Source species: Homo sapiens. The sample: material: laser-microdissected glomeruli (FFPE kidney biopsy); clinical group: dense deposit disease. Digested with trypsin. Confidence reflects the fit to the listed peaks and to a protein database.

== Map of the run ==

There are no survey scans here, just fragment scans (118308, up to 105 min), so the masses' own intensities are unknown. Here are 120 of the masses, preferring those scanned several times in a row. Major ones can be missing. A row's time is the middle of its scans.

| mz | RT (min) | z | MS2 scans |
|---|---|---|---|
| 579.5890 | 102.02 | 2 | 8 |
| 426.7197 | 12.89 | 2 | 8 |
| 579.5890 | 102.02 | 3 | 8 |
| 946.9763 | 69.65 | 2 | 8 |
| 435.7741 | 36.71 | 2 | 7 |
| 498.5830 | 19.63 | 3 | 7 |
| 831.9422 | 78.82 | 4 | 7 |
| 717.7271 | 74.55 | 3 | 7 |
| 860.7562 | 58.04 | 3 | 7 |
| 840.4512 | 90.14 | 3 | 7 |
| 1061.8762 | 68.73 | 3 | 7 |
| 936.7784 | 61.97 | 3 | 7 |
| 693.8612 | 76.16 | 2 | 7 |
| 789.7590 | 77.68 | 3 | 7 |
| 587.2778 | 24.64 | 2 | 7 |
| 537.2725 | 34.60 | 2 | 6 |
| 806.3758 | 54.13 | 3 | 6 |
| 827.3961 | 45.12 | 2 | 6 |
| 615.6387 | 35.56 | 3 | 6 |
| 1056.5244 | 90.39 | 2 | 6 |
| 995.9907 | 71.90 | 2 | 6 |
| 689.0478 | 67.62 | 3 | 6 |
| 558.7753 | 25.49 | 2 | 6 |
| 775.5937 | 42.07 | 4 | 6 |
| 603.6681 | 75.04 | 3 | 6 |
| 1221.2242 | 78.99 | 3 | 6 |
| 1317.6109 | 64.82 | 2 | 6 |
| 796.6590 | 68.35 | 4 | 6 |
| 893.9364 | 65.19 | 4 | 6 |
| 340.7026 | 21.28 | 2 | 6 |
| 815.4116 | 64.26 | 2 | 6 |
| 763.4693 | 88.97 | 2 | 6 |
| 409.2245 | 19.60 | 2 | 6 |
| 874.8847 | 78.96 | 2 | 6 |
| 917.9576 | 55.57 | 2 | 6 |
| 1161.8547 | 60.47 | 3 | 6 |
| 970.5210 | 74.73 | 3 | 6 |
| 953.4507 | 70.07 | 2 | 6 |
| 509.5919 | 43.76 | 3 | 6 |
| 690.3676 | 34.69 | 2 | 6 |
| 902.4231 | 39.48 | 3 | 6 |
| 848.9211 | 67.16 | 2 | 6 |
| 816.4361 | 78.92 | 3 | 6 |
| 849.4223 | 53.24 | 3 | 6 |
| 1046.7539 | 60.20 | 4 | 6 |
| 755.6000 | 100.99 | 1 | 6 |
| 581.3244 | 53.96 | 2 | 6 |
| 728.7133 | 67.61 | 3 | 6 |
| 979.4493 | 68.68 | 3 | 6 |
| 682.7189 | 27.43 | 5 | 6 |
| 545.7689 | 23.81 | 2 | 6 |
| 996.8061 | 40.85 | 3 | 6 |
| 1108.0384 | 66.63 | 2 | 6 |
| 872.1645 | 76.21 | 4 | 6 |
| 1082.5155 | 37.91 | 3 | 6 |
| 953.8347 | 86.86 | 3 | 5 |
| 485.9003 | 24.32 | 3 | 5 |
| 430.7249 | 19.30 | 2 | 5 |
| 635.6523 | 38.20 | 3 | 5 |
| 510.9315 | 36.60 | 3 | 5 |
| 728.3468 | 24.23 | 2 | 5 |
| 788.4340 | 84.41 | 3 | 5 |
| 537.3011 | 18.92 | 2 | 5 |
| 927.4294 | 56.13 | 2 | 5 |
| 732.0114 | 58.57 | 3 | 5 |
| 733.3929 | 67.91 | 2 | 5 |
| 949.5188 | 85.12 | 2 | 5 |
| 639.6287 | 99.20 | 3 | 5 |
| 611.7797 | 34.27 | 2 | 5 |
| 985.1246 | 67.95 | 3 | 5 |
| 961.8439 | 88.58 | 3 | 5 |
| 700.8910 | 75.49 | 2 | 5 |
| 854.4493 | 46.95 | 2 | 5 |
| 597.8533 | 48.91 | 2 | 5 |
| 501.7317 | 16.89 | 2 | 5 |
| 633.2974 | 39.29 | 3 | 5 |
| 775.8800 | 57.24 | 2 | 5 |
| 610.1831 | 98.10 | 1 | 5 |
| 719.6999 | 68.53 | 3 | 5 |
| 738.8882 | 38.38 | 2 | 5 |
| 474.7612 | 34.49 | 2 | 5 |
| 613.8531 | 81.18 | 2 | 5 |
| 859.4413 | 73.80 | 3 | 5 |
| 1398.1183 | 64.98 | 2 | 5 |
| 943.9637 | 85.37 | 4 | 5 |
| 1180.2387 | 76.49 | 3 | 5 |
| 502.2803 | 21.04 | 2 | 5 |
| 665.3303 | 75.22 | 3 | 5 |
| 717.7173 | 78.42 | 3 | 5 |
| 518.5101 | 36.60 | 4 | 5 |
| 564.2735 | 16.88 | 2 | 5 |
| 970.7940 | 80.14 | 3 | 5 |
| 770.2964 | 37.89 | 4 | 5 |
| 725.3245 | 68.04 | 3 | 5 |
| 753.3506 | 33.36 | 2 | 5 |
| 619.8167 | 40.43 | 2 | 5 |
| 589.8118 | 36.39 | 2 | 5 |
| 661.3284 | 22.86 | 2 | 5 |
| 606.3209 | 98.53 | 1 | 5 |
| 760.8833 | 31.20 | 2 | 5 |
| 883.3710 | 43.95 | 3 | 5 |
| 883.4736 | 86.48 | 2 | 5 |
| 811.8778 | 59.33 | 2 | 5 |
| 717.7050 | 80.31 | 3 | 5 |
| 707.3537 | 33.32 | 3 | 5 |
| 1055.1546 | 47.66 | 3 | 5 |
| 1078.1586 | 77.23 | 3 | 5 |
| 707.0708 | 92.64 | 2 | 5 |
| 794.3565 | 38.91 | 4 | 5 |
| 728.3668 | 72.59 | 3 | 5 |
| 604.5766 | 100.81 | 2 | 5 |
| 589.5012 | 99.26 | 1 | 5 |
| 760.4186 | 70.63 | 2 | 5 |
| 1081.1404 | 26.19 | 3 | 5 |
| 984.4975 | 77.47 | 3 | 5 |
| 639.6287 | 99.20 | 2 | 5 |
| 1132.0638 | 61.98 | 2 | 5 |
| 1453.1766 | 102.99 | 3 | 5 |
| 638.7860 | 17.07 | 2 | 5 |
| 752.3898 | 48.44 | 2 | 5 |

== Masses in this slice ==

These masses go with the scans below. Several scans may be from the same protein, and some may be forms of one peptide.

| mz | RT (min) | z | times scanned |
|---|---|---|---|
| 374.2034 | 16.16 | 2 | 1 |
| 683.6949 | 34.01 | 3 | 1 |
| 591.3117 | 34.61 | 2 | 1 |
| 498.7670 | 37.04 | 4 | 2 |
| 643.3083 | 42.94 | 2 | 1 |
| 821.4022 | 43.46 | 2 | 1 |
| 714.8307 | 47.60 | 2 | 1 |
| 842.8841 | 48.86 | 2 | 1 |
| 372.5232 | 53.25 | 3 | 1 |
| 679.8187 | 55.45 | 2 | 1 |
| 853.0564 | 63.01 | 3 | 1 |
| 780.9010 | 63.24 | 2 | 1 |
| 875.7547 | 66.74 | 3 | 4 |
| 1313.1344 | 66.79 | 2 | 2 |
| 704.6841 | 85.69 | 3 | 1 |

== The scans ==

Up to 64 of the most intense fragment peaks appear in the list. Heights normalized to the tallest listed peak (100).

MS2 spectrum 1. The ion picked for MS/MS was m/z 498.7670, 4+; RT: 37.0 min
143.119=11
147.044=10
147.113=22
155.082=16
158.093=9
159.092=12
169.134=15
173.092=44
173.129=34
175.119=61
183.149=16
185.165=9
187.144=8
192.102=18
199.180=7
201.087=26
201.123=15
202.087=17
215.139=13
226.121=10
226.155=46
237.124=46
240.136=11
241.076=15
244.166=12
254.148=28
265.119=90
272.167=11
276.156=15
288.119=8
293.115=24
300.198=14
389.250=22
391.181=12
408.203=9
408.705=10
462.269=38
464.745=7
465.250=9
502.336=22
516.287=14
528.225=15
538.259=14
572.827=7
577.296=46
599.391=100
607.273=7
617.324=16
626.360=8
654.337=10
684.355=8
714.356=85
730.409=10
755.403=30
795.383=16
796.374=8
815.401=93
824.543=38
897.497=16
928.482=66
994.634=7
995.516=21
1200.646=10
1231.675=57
Peaks accounted for: 175.119 = y(1) +R; 389.250 = y(3) +TL; 502.336 = y(4) +L; 599.391 = y(5) +P; 300.198 = y(5)^2+; 824.543 = y(7) +PK; 994.634 = y(9) +GL; 265.119 = b(2) +YT; 528.225 = b(9)^2+; 158.093 = y(1)-17; 237.124 = a(2)
Candidate sequences:
- YTCHVQHEGLPKPLTLR (almost certain)

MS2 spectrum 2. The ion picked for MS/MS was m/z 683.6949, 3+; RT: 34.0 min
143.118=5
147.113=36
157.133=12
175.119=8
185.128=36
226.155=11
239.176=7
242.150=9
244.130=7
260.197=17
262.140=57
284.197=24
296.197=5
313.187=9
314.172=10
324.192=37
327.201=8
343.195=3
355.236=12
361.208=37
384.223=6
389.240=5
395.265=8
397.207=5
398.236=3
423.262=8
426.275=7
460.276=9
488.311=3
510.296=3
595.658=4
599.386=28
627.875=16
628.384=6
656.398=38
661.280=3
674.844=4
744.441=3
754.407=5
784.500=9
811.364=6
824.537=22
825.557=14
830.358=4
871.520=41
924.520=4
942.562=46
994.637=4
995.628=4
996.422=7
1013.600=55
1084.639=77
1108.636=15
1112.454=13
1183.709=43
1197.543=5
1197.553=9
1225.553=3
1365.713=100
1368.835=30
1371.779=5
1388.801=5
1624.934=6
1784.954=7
Against scan 1, this peptide measures about 57.02 Da heavier. Shared peaks include scan 1's y(1), y(5), y(7) and y(9).
Peaks accounted for: 175.119 = y(1) +R; 599.386 = y(5); 824.537 = y(7) +PK; 994.637 = y(9) +GL; 1388.801 = y(12) +QHE; 744.441 = y(13)^2+ +V; 1624.934 = y(14) +H; 1784.954 = y(15) +C(cam); 595.658 = y(15)^3+; 661.280 = b(5); 1112.454 = b(9); 1225.553 = b(10) +L; 355.236 = y(6)-18^2+; 1371.779 = y(12)-17; 1197.543 = a(10)
Candidate sequences:
- YTC(cam)HVQHEGLPKPLTLR (highly likely)
Probably co-isolated: IAVAAASKPAVEIK, charge 2, m/z 684.42; its peaks: 147.113 = y(1); 185.128 = b(2); 260.197 = y(2); 284.197 = b(3); 389.240 = y(3); 426.275 = b(5); 488.311 = y(4); 656.398 = y(6); 871.520 = y(8); 942.562 = y(9); 1013.600 = y(10); 1084.639 = y(11); 1108.636 = b(12); 1183.709 = y(12)

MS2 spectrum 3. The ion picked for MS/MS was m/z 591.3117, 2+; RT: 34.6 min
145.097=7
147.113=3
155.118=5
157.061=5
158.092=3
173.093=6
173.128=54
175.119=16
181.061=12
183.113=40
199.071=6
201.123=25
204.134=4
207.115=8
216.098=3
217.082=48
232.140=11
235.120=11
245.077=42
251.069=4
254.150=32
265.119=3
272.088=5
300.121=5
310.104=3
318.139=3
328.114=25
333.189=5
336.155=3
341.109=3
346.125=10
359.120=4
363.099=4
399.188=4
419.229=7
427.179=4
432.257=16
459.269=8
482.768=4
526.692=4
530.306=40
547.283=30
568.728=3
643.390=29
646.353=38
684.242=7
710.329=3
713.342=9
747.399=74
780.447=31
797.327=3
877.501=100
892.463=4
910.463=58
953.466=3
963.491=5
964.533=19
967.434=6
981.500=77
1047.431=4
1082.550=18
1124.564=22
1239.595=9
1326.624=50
Peaks accounted for: 175.119 = y(1) +R; 232.140 = y(2) +G; 333.189 = y(3) +T; 432.257 = y(4) +V; 547.283 = y(5) +D; 646.353 = y(6) +V; 747.399 = y(7) +T; 910.463 = y(8) +Y; 981.500 = y(9) +A; 1082.550 = y(10) +T; 201.123 = b(2) +VT; 158.092 = y(1)-17; 963.491 = y(9)-18; 183.113 = b(2)-18; 254.150 = b(3)-18; 173.128 = a(2); 145.097 = int TA-28; 173.093 = int TA; 265.119 = int YT; 336.155 = int TAY
Candidate sequences:
- VTAYTVDVTGR (almost certain)
Probably co-isolated: DETVSDC(cam)SPHIANIGR, charge 3, m/z 590.94; its peaks: 245.077 = b(2); 346.125 = b(3); 459.269 = y(4); 530.306 = y(5); 643.390 = y(6); 780.447 = y(7); 877.501 = y(8); 964.533 = y(9); 1124.564 = y(10); 1239.595 = y(11); 1326.624 = y(12)

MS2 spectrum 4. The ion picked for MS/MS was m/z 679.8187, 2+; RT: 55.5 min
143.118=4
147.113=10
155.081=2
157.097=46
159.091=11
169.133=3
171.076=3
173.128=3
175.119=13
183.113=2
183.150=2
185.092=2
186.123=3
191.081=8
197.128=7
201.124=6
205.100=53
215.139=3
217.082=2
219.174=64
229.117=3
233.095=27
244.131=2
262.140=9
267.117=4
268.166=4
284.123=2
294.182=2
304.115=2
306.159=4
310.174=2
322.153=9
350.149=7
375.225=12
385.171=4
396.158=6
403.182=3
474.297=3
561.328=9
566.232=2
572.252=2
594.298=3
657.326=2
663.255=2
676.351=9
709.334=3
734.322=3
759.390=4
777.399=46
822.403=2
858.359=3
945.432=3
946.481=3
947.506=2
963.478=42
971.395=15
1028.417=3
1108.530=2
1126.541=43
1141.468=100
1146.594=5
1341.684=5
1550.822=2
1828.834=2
Peaks accounted for: 147.113 = y(1) +K; 262.140 = y(2) +D; 375.225 = y(3) +L; 474.297 = y(4) +V; 561.328 = y(5) +S; 676.351 = y(6) +D; 777.399 = y(7) +T; 963.478 = y(8) +W; 1126.541 = y(9) +Y; 233.095 = b(2) +TM; 396.158 = b(3) +Y; 244.131 = y(2)-18; 759.390 = y(7)-18; 1108.530 = y(9)-18; 205.100 = a(2); 201.124 = int LD-28; 217.082 = int TD; 229.117 = int LD; 304.115 = int TDS; 322.153 = int YW-28; 350.149 = int YW; 403.182 = int TDSV; 159.091 = immonium W
Candidate sequences:
- TMYWTDSVLDK (almost certain)

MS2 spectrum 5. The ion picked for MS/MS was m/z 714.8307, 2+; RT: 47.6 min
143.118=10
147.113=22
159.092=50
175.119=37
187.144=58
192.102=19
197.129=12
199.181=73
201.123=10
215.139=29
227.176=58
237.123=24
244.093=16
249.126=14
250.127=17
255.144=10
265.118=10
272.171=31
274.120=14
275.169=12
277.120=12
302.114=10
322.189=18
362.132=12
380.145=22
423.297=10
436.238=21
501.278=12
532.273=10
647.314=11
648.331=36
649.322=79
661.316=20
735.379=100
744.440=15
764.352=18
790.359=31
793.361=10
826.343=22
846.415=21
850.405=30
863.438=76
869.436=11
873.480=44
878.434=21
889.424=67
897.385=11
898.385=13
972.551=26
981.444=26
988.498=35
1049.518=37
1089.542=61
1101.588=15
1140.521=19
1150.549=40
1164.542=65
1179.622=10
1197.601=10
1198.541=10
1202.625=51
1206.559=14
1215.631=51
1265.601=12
Peaks accounted for: 175.119 = y(1) +R; 272.171 = y(2) +P; 501.278 = y(4) +TQ; 735.379 = y(6) +SF; 863.438 = y(7) +Q; 1049.518 = y(8) +W; 1164.542 = y(9) +D; 1265.601 = y(10) +T; 265.118 = b(2) +YT; 380.145 = b(3) +D; 255.144 = y(2)-17; 846.415 = y(7)-17; 362.132 = b(3)-18; 237.123 = a(2); 159.092 = immonium W
Candidate sequences:
- YTDWQSFTQPR (almost certain)

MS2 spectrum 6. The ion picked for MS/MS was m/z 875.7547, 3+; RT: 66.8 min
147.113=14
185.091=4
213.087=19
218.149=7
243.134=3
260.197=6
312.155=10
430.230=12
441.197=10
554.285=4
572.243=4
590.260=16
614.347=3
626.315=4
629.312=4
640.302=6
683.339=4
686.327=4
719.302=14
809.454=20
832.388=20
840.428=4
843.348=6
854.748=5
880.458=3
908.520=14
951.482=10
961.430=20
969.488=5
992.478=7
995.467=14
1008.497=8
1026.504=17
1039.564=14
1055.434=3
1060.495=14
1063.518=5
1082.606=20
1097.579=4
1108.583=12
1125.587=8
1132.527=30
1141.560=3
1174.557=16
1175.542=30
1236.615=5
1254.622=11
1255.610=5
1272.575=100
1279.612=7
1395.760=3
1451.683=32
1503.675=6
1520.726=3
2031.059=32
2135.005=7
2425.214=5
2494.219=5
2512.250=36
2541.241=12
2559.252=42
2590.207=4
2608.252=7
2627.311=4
Peaks accounted for: 147.113 = y(1) +K; 218.149 = y(2) +A; 430.230 = y(4) +PD; 590.260 = y(5) +C(cam); 719.302 = y(6) +E; 832.388 = y(7) +L; 961.430 = y(8) +E; 1060.495 = y(9) +V; 1272.575 = y(11) +PD; 243.134 = b(2) +LE; 629.312 = b(6); 969.488 = b(10); 1026.504 = b(11) +G; 1125.587 = b(12) +V; 1254.622 = b(13) +E; 951.482 = b(10)-18; 1008.497 = b(11)-18; 1236.615 = b(13)-18; 1097.579 = a(12); 185.091 = int PS; 213.087 = int PD; 312.155 = int VPD; 441.197 = int EVPD; 554.285 = int PDVEL
Candidate sequences:
- LEGDLTGPSVGVEVPDVELEC(cam)PDAK (almost certain)

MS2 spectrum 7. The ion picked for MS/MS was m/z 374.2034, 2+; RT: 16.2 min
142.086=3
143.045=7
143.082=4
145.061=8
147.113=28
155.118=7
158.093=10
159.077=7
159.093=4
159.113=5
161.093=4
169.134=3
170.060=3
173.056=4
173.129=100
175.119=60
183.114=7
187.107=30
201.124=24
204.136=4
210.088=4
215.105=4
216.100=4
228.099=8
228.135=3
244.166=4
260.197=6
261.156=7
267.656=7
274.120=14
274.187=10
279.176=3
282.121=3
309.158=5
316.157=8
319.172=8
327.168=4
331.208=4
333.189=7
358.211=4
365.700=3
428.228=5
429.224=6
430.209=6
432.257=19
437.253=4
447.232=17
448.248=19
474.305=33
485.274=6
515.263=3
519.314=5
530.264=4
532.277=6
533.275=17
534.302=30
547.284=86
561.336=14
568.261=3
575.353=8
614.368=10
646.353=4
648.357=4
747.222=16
Against scan 3, the neutral mass is about 434.22 Da lighter. Recurring here: that scan's y(1), y(3), y(4), y(5) and y(6).
Peaks accounted for: 175.119 = y(1) +R; 333.189 = y(3) +TG; 432.257 = y(4) +V; 547.284 = y(5) +D; 646.353 = y(6) +V; 201.124 = b(2) +TV; 158.093 = y(1)-17; 183.114 = b(2)-18; 173.129 = a(2); 159.077 = int TG; 187.107 = int VD-28; 215.105 = int VD
Candidate sequences:
- TVDVTGR (highly likely)

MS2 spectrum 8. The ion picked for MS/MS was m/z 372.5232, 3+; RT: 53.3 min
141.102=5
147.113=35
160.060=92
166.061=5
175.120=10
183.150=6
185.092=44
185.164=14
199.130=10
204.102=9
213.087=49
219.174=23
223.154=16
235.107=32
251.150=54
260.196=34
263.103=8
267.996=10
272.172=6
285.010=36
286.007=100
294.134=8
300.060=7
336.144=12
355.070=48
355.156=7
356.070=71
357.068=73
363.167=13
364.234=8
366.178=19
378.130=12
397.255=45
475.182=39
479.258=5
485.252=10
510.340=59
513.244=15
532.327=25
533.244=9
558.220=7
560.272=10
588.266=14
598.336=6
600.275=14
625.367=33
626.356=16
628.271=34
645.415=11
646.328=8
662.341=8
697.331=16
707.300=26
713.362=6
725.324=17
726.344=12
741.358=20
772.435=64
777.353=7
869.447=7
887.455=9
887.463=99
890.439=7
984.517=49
Peaks accounted for: 147.113 = y(1) +K; 260.196 = y(2) +L; 397.255 = y(3) +H; 199.130 = y(3)^2+; 510.340 = y(4) +L; 625.367 = y(5) +D; 772.435 = y(6) +F; 887.463 = y(7) +D; 984.517 = y(8) +P; 869.447 = y(7)-18; 364.234 = int LHL; 366.178 = int DLH; 378.130 = int DFD; 475.182 = int PDFD; 479.258 = int DLHL; 513.244 = int FDLH; 588.266 = int PDFDL; 725.324 = int PDFDLH
Candidate sequences:
- MPDFDLHLK (almost certain)

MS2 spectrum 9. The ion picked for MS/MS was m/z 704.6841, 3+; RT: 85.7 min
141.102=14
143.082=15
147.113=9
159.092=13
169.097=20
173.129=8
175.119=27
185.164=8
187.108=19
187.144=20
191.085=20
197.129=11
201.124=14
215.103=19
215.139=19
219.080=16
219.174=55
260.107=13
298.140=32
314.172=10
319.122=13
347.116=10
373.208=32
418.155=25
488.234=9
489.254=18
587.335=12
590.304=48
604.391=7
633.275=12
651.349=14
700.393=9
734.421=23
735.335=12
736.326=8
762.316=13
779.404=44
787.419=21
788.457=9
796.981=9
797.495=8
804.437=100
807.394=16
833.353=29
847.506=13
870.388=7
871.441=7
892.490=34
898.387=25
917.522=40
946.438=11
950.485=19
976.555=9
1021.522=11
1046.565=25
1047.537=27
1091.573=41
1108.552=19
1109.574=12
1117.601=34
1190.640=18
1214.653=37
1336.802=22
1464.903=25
Peaks accounted for: 175.119 = y(1) +R; 489.254 = y(3) +WQ; 590.304 = y(4) +T; 804.437 = y(6) +TL; 917.522 = y(7) +I; 1046.565 = y(8) +E; 1117.601 = y(9) +A; 1214.653 = y(10) +P; 347.116 = b(2) +C(cam)W; 418.155 = b(3) +A; 735.335 = b(6) +LGF; 898.387 = b(7) +Y; 787.419 = y(6)-17; 319.122 = a(2); 298.140 = int PAE; 314.172 = int AEI; 159.092 = immonium W
Candidate sequences:
- C(cam)WALGFYPAEITLTWQR (almost certain)

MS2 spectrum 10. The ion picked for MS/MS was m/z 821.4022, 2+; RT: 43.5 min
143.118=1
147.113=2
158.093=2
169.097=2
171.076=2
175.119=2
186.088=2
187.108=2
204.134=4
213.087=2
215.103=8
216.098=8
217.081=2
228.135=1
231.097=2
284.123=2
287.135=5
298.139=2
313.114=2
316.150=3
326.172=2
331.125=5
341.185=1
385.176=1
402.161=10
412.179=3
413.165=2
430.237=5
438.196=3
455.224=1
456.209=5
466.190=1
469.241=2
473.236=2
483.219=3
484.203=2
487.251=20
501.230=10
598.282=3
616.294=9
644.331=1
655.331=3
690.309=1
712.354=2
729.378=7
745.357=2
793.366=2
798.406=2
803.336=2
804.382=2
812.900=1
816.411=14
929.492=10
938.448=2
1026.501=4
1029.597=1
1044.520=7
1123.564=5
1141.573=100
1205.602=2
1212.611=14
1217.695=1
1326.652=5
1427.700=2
Peaks accounted for: 147.113 = y(1) +K; 204.134 = y(2) +G; 487.251 = y(5) +GPE; 616.294 = y(6) +E; 729.378 = y(7) +L; 816.411 = y(8) +S; 929.492 = y(9) +L; 1044.520 = y(10) +D; 1141.573 = y(11) +P; 1212.611 = y(12) +A; 1326.652 = y(13) +N; 1427.700 = y(14) +T; 215.103 = b(2) +VD; 316.150 = b(3) +T; 501.230 = b(5) +NA; 598.282 = b(6) +P; 1026.501 = b(10); 469.241 = y(5)-18; 712.354 = y(7)-17; 798.406 = y(8)-18; 1123.564 = y(11)-18; 298.139 = b(3)-18; 412.179 = b(4)-18; 413.165 = b(4)-17; 483.219 = b(5)-18; 484.203 = b(5)-17; 187.108 = a(2); 473.236 = a(5); 158.093 = int NA-28; 169.097 = int AP; 186.088 = int NA; 213.087 = int PD; 216.098 = int TN; 217.081 = int DT; 284.123 = int APD; 287.135 = int TNA; 313.114 = int DTN-18; 326.172 = int PDL; 331.125 = int DTN; 402.161 = int DTNA; 655.331 = int PDLSLE
Candidate sequences:
- VDTNAPDLSLEGPEGK (almost certain)

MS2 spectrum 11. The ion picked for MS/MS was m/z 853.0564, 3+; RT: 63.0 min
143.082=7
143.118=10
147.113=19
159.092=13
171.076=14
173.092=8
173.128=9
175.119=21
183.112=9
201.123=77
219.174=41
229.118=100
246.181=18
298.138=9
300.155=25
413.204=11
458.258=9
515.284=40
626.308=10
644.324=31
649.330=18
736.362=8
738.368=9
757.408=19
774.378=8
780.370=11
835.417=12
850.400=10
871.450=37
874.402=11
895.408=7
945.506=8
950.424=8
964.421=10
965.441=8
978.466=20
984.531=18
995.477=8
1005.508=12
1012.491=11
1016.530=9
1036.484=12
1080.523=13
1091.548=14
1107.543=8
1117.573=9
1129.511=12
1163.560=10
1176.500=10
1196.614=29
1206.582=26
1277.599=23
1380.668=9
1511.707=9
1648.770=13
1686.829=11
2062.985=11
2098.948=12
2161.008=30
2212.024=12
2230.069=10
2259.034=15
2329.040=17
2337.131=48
Peaks accounted for: 147.113 = y(1) +K; 246.181 = y(2) +V; 458.258 = y(4) +PD; 515.284 = y(5) +G; 644.324 = y(6) +E; 757.408 = y(7) +I; 871.450 = y(8) +N; 984.531 = y(9) +I; 1196.614 = y(11) +PD; 1129.511 = y(20)^2+; 2329.040 = y(21) +A; 229.118 = b(2) +VE; 300.155 = b(3) +A; 626.308 = y(6)-18; 1380.668 = y(13)-98; 1511.707 = y(14)-98; 1648.770 = y(15)-98; 2062.985 = y(19)-98; 1080.523 = y(20)-98^2+; 201.123 = a(2); 298.138 = int EAP; 413.204 = int PSLD; 649.330 = int PSLDVH
Candidate sequences:
- VEAPSLDVHMDS(ph)PDINIEGPDVK (highly likely)

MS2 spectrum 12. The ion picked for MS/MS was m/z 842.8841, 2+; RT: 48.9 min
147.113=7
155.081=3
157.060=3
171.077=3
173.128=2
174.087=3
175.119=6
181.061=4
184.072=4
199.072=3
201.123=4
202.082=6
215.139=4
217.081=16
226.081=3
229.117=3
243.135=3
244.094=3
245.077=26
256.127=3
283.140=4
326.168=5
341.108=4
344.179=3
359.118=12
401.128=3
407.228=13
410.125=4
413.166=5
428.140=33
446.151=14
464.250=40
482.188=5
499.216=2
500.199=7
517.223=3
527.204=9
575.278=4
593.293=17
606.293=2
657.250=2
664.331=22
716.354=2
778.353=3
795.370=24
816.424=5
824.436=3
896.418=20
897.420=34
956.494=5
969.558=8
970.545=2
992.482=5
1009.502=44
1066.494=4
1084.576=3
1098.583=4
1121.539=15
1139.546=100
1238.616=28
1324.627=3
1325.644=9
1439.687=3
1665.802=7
Peaks accounted for: no assignments
Candidate sequences: unknown
Seems to contain ions of: DENSVELTMAEGPYK, charge 2, m/z 841.88; its peaks: 147.113 = y(1); 245.077 = b(2); 359.118 = b(3); 407.228 = y(3); 446.151 = b(4); 464.250 = y(4); 593.293 = y(5); 664.331 = y(6); 795.370 = y(7); 896.418 = y(8); 1009.502 = y(9)

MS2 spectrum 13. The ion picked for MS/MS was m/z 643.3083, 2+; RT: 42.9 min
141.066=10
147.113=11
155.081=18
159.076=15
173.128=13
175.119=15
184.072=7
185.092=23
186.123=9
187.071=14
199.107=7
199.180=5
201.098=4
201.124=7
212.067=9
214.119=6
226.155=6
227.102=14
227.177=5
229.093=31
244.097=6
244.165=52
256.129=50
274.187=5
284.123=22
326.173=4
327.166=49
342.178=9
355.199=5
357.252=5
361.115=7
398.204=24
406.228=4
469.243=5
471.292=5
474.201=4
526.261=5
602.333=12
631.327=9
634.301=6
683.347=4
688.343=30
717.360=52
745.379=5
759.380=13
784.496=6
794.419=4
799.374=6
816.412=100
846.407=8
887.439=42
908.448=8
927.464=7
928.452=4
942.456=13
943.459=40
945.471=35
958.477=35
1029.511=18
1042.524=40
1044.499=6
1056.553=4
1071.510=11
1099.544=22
Peaks accounted for: 147.113 = y(1) +K; 244.165 = y(2) +P; 357.252 = y(3) +L; 471.292 = y(4) +N; 602.333 = y(5) +M; 717.360 = y(6) +D; 945.471 = y(8) +EV; 1042.524 = y(9) +P; 1099.544 = y(10) +G; 187.071 = b(2) +GE; 226.155 = y(2)-18; 927.464 = y(8)-18; 928.452 = y(8)-17; 159.076 = a(2); 634.301 = p-18^2+; 284.123 = int EGP; 326.173 = int PEV; 361.115 = int DMN; 474.201 = int DMNL
Candidate sequences:
- GEGPEVDMNLPK (almost certain)

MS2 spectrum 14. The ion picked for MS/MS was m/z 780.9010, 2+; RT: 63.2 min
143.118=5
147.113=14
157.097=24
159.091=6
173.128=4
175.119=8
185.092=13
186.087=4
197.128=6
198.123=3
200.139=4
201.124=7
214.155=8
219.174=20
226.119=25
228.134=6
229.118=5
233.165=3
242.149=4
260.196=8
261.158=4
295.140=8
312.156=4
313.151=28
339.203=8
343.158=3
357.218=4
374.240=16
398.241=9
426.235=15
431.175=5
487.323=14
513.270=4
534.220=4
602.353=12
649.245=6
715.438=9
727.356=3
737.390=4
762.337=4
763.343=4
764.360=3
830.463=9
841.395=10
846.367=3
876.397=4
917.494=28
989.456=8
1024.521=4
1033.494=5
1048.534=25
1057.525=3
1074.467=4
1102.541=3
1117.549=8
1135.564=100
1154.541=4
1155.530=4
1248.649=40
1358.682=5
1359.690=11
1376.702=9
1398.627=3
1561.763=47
Peaks accounted for: 147.113 = y(1) +K; 260.196 = y(2) +L; 374.240 = y(3) +N; 487.323 = y(4) +L; 602.353 = y(5) +D; 715.438 = y(6) +I; 830.463 = y(7) +D; 917.494 = y(8) +S; 1048.534 = y(9) +M; 1135.564 = y(10) +S; 1248.649 = y(11) +I; 1376.702 = y(12) +Q; 737.390 = y(13)^2+ +P; 185.092 = b(2) +SP; 313.151 = b(3) +Q; 426.235 = b(4) +I; 513.270 = b(5) +S; 846.367 = b(8) +MSD; 1074.467 = b(10) +ID; 357.218 = y(3)-17; 1117.549 = y(10)-18; 1359.690 = y(12)-17; 295.140 = b(3)-18; 157.097 = a(2); 398.241 = a(4); 173.128 = int IS-28; 198.123 = int PQ-28; 200.139 = int LN-28; 201.124 = int IS; 214.155 = int QI-28; 226.119 = int PQ; 228.134 = int LN; 229.118 = int DI; 242.149 = int QI; 339.203 = int PQI; 343.158 = int DLN; 431.175 = int SDID
Candidate sequences:
- SPQISMSDIDLNLK (almost certain)

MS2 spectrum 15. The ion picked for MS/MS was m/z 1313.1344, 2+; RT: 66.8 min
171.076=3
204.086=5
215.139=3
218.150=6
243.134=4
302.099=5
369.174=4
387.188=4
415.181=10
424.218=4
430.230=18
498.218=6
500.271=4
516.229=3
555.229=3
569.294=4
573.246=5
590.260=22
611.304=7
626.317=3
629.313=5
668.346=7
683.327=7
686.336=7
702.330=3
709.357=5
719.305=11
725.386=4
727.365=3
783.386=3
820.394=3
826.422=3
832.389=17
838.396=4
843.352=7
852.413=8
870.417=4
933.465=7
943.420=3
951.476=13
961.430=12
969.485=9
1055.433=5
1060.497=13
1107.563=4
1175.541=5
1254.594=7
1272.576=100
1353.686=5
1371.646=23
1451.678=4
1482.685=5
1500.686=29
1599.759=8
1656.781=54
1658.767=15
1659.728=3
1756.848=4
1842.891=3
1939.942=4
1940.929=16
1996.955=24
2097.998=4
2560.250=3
The same neutral mass as scan 6, in a different charge state and at about the same time. The peaks in common include scan 6's y(2), y(4), y(5), y(6), y(7), y(8), y(9) and y(11).
Peaks accounted for: 218.150 = y(2) +AK; 430.230 = y(4) +PD; 590.260 = y(5) +C(cam); 719.305 = y(6) +E; 832.389 = y(7) +L; 961.430 = y(8) +E; 1060.497 = y(9) +V; 1272.576 = y(11) +PD; 1371.646 = y(12) +V; 1500.686 = y(13) +E; 1599.759 = y(14) +V; 1656.781 = y(15) +G; 1842.891 = y(17) +SV; 1939.942 = y(18) +P; 1996.955 = y(19) +G; 2097.998 = y(20) +T; 243.134 = b(2) +LE; 415.181 = b(4) +GD; 629.313 = b(6) +LT; 686.336 = b(7) +G; 783.386 = b(8) +P; 870.417 = b(9) +S; 969.485 = b(10) +V; 1353.686 = b(14); 943.420 = y(8)-18; 1482.685 = y(13)-18; 611.304 = b(6)-18; 852.413 = b(9)-18; 951.476 = b(10)-18; 1107.563 = b(12)-18; 215.139 = a(2); 387.188 = a(4); 302.099 = int EGD; 569.294 = int PSVGVE; 683.327 = int PDVELE
Candidate sequences:
- LEGDLTGPSVGVEVPDVELEC(cam)PDAK (almost certain)

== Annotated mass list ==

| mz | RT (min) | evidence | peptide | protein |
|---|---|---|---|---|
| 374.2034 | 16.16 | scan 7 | TVDVTGR | AHNAK |
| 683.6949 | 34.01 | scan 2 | YTC(cam)HVQHEGLPKPLTLR | HLA-B (or a close relative) |
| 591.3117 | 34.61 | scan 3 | VTAYTVDVTGR | AHNAK |
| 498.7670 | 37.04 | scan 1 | YTCHVQHEGLPKPLTLR | HLA-B (or a close relative) |
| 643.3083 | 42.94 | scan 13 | GEGPEVDMNLPK | AHNAK |
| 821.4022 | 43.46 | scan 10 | VDTNAPDLSLEGPEGK | AHNAK |
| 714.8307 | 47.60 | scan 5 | YTDWQSFTQPR | DSC1, a contaminant |
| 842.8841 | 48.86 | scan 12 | unassigned | - |
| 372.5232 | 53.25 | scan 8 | MPDFDLHLK | AHNAK |
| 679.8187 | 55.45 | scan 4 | TMYWTDSVLDK | NID2 |
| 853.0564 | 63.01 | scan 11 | VEAPSLDVHMDS(ph)PDINIEGPDVK | AHNAK |
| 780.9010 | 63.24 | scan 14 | SPQISMSDIDLNLK | AHNAK |
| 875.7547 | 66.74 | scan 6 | LEGDLTGPSVGVEVPDVELEC(cam)PDAK | AHNAK |
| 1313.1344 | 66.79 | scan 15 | LEGDLTGPSVGVEVPDVELEC(cam)PDAK | AHNAK |
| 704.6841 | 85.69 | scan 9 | C(cam)WALGFYPAEITLTWQR | HLA-B (or a close relative) |

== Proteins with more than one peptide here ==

- Scans 1, 2 and 9: 2 peptides of HLA class I histocompatibility antigen, B alpha chain (HLA-B, P01889). These scans cover residues 227-243 and 281-297 of its 362 residues. Each could also come from a close relative.
- Scans 3, 6, 7, 8, 10, 11, 13, 14 and 15: 8 peptides of Neuroblast differentiation-associated protein AHNAK (AHNAK, Q09666). These scans cover residues 157-167, 1034-1049, 1525-1536, 1880-1904, 2581-2589, 4516-4529 and 4949-4971 of its 5890 residues.